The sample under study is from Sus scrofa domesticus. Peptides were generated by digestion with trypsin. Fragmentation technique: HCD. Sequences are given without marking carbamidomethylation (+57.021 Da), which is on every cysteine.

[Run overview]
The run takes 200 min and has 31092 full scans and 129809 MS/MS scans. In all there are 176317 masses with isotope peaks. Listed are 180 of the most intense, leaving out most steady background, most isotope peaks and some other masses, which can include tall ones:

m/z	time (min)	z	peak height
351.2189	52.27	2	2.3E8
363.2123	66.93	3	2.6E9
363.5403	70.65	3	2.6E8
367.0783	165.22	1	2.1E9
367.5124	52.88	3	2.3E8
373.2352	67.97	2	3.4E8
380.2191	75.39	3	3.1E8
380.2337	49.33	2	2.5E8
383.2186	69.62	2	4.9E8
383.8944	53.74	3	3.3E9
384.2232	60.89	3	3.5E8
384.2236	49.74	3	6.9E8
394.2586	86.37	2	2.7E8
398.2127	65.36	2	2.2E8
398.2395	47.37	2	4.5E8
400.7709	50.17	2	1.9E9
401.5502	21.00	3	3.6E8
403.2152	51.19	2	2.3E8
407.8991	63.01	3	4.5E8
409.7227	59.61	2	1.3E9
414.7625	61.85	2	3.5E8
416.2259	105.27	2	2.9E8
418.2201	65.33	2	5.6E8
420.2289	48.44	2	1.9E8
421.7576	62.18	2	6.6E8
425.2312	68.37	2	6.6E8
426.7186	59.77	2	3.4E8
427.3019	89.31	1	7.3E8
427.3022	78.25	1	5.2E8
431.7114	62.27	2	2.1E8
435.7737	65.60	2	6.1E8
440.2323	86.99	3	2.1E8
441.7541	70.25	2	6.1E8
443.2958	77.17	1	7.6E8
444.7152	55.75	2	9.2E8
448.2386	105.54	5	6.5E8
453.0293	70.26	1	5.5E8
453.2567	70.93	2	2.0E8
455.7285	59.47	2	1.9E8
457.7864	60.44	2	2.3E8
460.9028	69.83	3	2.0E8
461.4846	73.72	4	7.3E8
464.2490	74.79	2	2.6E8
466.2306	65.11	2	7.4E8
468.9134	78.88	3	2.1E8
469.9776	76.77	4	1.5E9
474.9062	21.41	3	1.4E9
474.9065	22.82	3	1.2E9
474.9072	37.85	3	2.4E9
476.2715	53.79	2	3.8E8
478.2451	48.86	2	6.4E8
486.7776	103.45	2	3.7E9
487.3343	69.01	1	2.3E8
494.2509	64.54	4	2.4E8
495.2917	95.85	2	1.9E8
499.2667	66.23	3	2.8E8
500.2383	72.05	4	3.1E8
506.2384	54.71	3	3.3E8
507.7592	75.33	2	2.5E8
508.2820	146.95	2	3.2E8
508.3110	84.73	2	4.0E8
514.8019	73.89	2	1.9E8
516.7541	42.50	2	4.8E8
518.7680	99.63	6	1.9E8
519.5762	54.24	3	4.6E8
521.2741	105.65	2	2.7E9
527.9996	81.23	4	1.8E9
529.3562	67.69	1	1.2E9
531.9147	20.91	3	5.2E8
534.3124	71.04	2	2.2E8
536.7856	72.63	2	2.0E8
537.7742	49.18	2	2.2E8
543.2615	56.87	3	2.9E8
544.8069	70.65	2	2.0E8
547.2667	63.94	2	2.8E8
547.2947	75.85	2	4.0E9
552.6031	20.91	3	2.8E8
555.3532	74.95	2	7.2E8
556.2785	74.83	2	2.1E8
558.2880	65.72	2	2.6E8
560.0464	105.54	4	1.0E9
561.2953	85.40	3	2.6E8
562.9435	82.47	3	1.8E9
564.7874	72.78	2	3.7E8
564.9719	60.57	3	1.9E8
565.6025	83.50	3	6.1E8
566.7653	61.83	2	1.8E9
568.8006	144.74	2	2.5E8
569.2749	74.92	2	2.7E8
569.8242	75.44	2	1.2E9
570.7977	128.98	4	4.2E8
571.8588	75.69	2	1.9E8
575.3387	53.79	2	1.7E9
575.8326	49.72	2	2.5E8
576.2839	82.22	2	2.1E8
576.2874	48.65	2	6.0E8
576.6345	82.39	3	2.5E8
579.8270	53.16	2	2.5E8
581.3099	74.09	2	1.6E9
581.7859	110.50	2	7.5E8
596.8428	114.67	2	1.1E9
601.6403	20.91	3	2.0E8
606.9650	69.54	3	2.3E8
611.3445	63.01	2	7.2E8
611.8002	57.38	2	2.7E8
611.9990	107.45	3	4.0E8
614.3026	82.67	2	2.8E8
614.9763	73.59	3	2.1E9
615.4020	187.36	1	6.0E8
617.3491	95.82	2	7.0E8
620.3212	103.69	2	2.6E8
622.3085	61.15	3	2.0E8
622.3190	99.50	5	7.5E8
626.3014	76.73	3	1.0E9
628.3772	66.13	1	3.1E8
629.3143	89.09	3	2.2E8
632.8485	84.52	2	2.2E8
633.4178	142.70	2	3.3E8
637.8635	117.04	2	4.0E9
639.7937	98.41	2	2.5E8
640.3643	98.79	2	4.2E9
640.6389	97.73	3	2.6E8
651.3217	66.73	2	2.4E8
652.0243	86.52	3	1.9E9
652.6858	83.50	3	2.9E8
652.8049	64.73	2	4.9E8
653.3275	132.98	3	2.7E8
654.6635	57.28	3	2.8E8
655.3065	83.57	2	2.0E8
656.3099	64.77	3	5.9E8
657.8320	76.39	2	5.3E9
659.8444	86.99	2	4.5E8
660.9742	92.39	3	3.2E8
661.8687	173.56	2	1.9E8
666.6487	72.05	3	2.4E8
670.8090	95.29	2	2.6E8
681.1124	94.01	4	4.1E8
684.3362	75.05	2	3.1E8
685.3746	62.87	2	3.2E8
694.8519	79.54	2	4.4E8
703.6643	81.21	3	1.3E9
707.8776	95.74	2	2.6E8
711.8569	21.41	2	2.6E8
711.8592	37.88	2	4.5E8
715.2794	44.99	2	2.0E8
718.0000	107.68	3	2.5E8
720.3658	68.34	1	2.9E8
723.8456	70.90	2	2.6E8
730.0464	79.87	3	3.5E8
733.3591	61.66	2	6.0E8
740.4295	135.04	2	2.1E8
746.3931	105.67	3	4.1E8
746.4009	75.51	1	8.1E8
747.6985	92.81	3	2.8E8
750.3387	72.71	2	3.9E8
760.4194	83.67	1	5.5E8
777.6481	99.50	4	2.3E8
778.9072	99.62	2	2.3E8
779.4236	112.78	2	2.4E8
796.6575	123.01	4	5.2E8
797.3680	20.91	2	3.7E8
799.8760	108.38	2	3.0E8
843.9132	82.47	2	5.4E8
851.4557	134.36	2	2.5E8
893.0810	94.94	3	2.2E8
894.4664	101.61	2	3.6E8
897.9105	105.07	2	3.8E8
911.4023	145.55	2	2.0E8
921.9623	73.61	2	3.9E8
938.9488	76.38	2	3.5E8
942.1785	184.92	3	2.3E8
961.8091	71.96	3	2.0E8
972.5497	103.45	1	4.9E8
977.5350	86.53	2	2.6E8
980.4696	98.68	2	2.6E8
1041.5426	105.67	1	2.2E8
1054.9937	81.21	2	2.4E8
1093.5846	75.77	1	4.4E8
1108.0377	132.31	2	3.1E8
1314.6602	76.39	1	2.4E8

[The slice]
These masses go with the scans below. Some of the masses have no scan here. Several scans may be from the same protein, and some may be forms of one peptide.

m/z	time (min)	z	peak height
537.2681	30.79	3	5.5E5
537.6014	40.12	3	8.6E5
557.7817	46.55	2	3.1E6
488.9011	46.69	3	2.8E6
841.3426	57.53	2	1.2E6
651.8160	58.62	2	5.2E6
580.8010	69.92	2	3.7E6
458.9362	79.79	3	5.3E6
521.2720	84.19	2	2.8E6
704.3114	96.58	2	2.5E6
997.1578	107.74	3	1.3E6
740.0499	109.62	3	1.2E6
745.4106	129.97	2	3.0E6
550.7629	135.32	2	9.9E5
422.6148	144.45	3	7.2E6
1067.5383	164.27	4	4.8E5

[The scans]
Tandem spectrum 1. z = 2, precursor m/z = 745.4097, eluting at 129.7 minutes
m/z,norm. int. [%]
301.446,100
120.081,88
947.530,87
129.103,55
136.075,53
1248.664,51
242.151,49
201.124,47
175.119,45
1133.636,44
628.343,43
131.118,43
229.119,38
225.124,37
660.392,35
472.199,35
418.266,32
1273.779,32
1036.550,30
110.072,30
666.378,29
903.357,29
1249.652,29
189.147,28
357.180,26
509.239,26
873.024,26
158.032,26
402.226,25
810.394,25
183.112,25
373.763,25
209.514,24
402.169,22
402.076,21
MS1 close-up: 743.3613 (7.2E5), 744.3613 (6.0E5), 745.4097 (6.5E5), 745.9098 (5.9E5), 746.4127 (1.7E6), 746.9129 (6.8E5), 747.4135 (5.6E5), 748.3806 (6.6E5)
What each peak is:
129.10,y1-H2O
225.12,b2-NH3
242.15,b2
357.18,b3
418.27,y4
660.39,y6
947.53,y9
1133.64,y11
1248.66,y12
Best match: IQDSVSTVIEALSK - 90%

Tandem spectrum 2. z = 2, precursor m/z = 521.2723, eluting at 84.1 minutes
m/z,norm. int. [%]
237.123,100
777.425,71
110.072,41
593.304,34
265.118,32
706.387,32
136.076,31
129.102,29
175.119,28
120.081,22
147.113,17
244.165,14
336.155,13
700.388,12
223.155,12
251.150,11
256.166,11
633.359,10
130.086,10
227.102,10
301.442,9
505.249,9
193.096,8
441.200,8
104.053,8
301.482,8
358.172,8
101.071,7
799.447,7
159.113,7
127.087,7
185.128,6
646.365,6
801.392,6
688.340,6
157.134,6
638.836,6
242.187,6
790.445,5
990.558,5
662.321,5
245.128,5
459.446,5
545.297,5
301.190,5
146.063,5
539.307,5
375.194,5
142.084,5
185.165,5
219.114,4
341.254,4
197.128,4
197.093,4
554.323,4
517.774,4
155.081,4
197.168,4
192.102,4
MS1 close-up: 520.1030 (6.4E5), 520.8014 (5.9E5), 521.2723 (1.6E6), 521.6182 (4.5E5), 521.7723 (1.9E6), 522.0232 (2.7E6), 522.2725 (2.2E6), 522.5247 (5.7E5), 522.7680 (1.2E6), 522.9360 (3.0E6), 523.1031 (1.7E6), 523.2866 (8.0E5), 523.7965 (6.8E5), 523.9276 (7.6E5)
What each peak is:
120.08,immonium F
136.08,immonium Y
157.13,internal AL-CO
175.12,y1
185.13,internal AL
219.11,internal AF
237.12,a2
256.17,internal ALA
265.12,b2
336.16,b3
358.17,y3-NH3
375.19,y3
593.30,y5
706.39,y6
777.43,y7
Best match: TYALAFAER - 99%

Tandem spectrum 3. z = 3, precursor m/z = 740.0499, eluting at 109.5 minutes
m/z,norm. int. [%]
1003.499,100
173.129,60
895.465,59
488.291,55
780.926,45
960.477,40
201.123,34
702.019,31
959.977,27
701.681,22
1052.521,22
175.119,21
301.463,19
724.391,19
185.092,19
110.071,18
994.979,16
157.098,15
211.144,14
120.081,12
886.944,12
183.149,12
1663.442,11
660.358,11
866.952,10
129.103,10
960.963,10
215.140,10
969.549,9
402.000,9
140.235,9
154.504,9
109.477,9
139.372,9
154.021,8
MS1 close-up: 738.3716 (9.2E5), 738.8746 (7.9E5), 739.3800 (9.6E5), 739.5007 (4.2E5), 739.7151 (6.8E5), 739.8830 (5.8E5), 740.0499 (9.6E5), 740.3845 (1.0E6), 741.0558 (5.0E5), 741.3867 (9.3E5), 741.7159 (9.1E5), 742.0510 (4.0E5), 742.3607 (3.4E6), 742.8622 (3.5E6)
What each peak is:
120.08,immonium F
157.10,internal PS-CO
175.12,y1
183.15,a2
185.09,internal PS
211.14,b2
660.36,y11²⁺
701.68,y19³⁺
702.02,y19³⁺ M+1
724.39,y12²⁺
780.93,y13²⁺
866.95,y15²⁺
886.94,y16-NH3²⁺
895.47,y16²⁺
959.98,y17²⁺
960.48,y17²⁺ M+1
994.98,y18-NH3²⁺
1003.50,y18²⁺
Best match: IPSEGGDLQSNLVFEEIGRR with an M+2 precursor - 90%

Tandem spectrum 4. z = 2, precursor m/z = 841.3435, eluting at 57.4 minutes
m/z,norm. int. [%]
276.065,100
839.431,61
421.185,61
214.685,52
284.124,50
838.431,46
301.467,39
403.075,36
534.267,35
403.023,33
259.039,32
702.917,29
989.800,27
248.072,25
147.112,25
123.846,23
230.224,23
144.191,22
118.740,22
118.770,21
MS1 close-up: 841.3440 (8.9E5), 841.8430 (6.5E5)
What each peak is:
147.11,y1
248.07,a2
276.07,b2
421.19,y3
534.27,y4
Best match: DCVGDETENQICNK - 90%

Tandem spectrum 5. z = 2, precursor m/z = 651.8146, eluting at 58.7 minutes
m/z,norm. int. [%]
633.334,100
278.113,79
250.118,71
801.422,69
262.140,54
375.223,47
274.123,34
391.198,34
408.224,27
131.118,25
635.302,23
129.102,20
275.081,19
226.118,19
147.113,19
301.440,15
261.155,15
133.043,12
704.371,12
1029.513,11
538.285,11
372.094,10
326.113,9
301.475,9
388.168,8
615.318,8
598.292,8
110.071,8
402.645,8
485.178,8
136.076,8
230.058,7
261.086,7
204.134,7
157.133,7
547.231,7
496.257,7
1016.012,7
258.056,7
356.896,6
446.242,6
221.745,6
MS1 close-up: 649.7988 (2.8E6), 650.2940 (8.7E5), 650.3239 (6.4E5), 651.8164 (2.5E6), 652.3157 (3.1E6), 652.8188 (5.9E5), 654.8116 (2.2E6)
What each peak is:
129.10,y1-H2O
133.04,immonium C(cam)
147.11,y1
204.13,y2
261.16,y3
274.12,b2
388.17,b3
391.20,y4-NH3
408.22,y4
485.18,b4-NH3
633.33,y6
704.37,y7
801.42,y8
1029.51,y10
Best match: LCNNPAPQFGGK - 99%

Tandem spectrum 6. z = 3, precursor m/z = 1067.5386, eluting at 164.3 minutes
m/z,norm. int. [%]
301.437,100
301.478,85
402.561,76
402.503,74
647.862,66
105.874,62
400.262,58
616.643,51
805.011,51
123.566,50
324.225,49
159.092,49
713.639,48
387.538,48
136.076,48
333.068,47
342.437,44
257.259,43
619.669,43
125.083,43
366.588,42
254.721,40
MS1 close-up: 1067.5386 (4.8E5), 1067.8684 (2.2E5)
What each peak is: nothing assigned
Best match: unknown

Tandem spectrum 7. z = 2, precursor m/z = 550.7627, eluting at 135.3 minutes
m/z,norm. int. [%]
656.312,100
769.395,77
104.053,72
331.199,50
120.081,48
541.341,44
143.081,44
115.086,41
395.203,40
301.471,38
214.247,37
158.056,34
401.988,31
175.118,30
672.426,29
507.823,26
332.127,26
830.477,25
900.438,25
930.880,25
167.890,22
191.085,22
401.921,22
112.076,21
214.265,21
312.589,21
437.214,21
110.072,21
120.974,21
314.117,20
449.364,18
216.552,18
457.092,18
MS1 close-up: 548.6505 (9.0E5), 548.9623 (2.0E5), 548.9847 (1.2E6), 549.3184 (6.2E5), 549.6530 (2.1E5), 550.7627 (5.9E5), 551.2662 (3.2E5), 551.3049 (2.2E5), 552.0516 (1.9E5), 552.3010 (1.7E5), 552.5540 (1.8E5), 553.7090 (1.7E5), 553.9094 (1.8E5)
What each peak is:
104.05,immonium M
120.08,immonium F
175.12,y1
314.12,b3-H2O
332.13,b3
395.20,y3
656.31,y5
769.40,y6
900.44,y7
Best match: (ac)-ASMLNFYGR - 99%

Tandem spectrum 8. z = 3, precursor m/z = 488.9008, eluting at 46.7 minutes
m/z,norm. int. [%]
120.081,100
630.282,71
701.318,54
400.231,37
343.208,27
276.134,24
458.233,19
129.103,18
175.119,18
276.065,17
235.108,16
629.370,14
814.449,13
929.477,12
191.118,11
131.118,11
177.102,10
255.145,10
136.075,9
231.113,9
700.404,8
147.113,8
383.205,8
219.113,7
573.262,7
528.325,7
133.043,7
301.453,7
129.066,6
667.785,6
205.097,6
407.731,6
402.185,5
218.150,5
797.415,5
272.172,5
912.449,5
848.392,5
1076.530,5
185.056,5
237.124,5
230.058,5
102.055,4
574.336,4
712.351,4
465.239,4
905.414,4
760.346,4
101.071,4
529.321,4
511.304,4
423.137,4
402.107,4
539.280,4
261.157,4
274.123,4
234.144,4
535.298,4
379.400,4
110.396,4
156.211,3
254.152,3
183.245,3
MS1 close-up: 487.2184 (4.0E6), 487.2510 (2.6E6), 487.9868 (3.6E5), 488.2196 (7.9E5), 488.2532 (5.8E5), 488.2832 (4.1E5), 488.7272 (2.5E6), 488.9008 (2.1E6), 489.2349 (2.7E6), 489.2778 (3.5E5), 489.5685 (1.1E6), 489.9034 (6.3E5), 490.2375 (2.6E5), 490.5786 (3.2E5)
What each peak is:
101.07,immonium Q
120.08,immonium F
133.04,immonium C(cam)
175.12,y1
274.12,b2
383.21,y3-NH3
400.23,y3
407.73,y7²⁺
465.24,y8²⁺
511.30,y4-NH3
528.33,y4
629.37,y5
667.79,y11-NH3²⁺
700.40,y6
797.42,y7-NH3
814.45,y7
912.45,y8-NH3
929.48,y8
1076.53,y9
Best match: ICDFDNATKPQR - 99%

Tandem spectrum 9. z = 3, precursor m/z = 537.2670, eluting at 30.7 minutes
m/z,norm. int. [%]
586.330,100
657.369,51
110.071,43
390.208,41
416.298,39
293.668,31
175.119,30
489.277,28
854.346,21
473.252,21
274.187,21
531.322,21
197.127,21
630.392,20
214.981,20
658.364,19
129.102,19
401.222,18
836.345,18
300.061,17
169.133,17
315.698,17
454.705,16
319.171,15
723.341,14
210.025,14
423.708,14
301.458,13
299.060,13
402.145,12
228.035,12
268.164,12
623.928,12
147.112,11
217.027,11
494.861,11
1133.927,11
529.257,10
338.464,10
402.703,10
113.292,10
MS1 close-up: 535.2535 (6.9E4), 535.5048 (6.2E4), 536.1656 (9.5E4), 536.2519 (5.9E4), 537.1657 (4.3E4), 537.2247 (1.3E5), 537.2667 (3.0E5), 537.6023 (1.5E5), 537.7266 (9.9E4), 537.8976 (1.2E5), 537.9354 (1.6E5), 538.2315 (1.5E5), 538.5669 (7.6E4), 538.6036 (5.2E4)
What each peak is:
110.07,immonium H
169.13,internal PV-CO
175.12,y1
197.13,internal PV
268.16,internal VAP
293.67,y6²⁺
319.17,y3
390.21,y4
489.28,y5
586.33,y6
657.37,y7
836.35,b7-H2O
Best match: NNIHCNTVAPVAGSR - 99%

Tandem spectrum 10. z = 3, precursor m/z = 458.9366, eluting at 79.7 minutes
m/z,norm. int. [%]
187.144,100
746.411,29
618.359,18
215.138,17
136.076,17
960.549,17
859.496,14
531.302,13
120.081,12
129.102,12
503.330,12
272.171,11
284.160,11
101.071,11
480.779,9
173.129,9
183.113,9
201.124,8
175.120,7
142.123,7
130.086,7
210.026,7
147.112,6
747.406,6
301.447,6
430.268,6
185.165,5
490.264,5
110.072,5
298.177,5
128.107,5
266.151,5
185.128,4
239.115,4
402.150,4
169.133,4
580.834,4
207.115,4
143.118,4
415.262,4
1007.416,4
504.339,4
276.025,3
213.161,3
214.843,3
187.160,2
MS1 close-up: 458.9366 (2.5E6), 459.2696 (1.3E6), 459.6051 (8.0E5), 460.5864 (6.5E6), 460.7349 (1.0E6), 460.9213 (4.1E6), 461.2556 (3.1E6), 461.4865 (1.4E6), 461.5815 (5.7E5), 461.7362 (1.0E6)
What each peak is:
101.07,immonium Q
129.10,y1-H2O
130.09,y1-NH3
147.11,y1
173.13,internal VT-CO
183.11,internal VT-H2O
185.17,internal IV-CO
187.14,a2
201.12,internal VT
213.16,internal IV
215.14,b2
415.26,b4
480.78,y8²⁺
503.33,y4
531.30,y9²⁺
580.83,y10²⁺
618.36,y5
746.41,y6
859.50,y7
960.55,y8
Best match: TIVTTLQDSIRK - 99%

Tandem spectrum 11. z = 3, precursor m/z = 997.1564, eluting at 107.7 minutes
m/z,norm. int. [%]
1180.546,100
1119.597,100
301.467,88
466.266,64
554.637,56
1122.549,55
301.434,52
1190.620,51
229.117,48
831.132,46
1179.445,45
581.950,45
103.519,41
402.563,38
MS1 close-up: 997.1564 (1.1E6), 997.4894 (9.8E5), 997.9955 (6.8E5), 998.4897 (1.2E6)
What each peak is:
229.12,b2
466.27,y4
1119.60,y11
1122.55,y23²⁺
1190.62,y12
Best match: IDSSDGGISANNLSHATSAAPSGLVEAVGYK with an M+1 precursor - 60%

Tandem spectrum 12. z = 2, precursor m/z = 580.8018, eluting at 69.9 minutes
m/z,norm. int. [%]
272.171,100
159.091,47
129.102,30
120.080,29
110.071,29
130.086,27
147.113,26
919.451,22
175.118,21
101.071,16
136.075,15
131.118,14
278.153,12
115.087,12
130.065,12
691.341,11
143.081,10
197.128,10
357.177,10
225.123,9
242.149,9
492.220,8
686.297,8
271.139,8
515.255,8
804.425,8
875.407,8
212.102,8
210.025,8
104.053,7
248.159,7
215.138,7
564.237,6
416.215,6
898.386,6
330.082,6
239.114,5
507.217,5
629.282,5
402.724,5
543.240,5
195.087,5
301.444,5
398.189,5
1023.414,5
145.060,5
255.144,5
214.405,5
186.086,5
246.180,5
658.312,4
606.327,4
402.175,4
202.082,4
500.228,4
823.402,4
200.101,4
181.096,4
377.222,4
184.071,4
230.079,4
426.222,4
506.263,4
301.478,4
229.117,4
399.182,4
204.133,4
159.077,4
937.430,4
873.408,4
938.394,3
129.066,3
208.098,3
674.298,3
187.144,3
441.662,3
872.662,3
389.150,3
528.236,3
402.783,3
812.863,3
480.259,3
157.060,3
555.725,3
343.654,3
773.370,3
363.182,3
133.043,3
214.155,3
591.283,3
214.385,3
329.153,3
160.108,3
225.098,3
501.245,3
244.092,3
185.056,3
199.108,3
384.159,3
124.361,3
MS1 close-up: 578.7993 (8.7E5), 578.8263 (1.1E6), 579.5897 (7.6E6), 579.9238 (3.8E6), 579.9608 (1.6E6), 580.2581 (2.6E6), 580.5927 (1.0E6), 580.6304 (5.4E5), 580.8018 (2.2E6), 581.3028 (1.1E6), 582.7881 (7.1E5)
What each peak is:
101.07,immonium Q
104.05,immonium M
129.10,y1-H2O
130.09,y1-NH3
147.11,y1
214.16,a2
225.12,b2-NH3
242.15,b2
246.18,y2
357.18,b3
377.22,y3
506.26,y4
515.26,y9-H2O²⁺
691.34,y6
804.43,y7
898.39,b8-NH3
919.45,y8
Best match: LQDIGQEMVK - 99%

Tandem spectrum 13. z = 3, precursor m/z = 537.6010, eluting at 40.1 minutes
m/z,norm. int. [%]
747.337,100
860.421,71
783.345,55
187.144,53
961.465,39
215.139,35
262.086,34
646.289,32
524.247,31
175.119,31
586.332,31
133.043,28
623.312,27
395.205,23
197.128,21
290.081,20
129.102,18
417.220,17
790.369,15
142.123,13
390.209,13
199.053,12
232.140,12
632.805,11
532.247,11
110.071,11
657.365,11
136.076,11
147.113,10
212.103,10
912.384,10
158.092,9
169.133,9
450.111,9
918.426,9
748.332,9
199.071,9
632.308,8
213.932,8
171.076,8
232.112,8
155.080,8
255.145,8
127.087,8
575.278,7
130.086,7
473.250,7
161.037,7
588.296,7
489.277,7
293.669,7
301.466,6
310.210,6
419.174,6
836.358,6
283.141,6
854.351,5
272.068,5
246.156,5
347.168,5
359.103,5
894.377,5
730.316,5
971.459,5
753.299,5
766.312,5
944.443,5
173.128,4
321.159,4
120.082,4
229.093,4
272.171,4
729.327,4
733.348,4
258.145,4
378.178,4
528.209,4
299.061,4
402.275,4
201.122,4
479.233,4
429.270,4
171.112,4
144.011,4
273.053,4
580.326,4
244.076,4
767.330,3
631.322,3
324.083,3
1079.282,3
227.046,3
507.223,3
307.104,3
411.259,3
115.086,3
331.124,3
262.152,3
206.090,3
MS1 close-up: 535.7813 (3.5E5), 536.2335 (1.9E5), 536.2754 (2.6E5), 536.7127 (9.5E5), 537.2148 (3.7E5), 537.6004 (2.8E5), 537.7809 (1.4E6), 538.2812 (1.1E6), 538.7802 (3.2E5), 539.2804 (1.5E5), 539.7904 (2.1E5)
What each peak is:
110.07,immonium H
133.04,immonium C(cam)
158.09,y1-NH3
175.12,y1
229.09,b2
262.15,y2
293.67,y6²⁺
390.21,y4
419.17,b7-NH3²⁺
479.23,b4
489.28,y5
586.33,y6
657.37,y7
753.30,b6
836.36,b7-H2O
854.35,b7
Best match: NNIHCNTVAPVAGSR with an M+1 precursor - 90%

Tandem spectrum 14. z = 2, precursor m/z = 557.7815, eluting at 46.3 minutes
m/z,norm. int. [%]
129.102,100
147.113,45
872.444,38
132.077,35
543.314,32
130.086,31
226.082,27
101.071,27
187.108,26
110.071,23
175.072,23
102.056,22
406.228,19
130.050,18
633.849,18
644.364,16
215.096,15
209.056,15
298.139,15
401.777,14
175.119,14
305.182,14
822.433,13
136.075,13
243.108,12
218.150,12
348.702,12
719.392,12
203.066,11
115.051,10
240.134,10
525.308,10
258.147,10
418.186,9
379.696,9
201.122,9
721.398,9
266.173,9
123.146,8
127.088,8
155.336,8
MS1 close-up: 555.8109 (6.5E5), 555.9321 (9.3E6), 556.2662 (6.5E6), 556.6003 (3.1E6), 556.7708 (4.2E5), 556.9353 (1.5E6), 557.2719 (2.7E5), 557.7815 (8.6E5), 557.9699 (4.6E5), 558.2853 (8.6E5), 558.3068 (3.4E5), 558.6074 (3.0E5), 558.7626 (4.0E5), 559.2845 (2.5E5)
What each peak is:
101.07,immonium Q
102.06,immonium E
129.10,y1-H2O
130.09,y1-NH3
147.11,y1
226.08,b2-NH3
243.11,b2
298.14,internal PEA
379.70,y7-NH3²⁺
525.31,y5-H2O
543.31,y5
644.36,y6
872.44,y8
Best match: NQPMTPEAVK - 90%

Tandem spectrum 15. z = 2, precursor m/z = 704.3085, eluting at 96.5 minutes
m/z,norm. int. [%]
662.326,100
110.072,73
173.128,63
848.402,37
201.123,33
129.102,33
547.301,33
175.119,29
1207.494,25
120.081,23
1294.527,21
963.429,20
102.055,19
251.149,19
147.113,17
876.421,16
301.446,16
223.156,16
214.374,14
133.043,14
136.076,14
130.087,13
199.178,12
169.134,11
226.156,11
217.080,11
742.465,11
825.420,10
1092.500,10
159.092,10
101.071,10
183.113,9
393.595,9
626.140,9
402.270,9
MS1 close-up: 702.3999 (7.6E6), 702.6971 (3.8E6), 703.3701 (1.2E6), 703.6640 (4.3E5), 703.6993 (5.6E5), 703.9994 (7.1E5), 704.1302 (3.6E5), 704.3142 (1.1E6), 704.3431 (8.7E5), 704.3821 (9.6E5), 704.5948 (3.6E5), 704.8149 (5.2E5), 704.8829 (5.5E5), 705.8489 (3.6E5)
What each peak is:
101.07,immonium Q
102.06,immonium E
159.09,immonium W
173.13,a2
175.12,y1
183.11,b2-H2O
201.12,b2
547.30,y4
662.33,y5
848.40,y6
963.43,y7
1207.49,y9
1294.53,y10
Best match: ISDEDWDMIQR - 90%

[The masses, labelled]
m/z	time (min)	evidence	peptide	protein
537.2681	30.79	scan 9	NNIHCNTVAPVAGSR	Peroxisomal multifunctional enzyme type 2 (A0A8D1VGU5)
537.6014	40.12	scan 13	NNIHCNTVAPVAGSR with an M+1 precursor	Peroxisomal multifunctional enzyme type 2 (A0A8D1VGU5)
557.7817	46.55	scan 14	NQPMTPEAVK	Peroxisomal multifunctional enzyme type 2 (A0A8D1VGU5)
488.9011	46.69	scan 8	ICDFDNATKPQR	Peroxisomal multifunctional enzyme type 2 (A0A8D1VGU5)
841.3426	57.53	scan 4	DCVGDETENQICNK	THBS1
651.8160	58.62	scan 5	LCNNPAPQFGGK	THBS1
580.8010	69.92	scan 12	LQDIGQEMVK	Peroxisomal multifunctional enzyme type 2 (A0A8D1VGU5)
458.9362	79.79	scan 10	TIVTTLQDSIRK	THBS1
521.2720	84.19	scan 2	TYALAFAER	Peroxisomal multifunctional enzyme type 2 (A0A8D1VGU5)
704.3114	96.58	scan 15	ISDEDWDMIQR	Peroxisomal multifunctional enzyme type 2 (A0A8D1VGU5)
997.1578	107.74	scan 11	IDSSDGGISANNLSHATSAAPSGLVEAVGYK with an M+1 precursor (uncertain)	Peroxisomal multifunctional enzyme type 2 (A0A8D1VGU5), if the peptide is right
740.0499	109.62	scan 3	IPSEGGDLQSNLVFEEIGRR with an M+2 precursor	Peroxisomal multifunctional enzyme type 2 (A0A8D1VGU5)
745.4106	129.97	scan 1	IQDSVSTVIEALSK	Peroxisomal multifunctional enzyme type 2 (A0A8D1VGU5)
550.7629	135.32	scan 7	(ac)-ASMLNFYGR	Peroxisomal multifunctional enzyme type 2 (A0A8D1VGU5)
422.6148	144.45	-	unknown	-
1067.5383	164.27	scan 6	unknown	-

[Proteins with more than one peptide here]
- Scans 1, 2, 3, 7, 8, 9, 12, 13, 14 and 15: 9 peptides of Peroxisomal multifunctional enzyme type 2 (A0A8D1VGU5). These scans cover residues 2-10, 24-32, 111-121, 185-199, 261-270, 276-301 and 616-645 of its 737 residues. Scan 11 may belong here too.
- Scans 4, 5 and 10: 3 peptides of Thrombospondin-1 (THBS1, A0A8D1EM25). These scans cover residues 409-420 and 638-663 of its 1290 residues.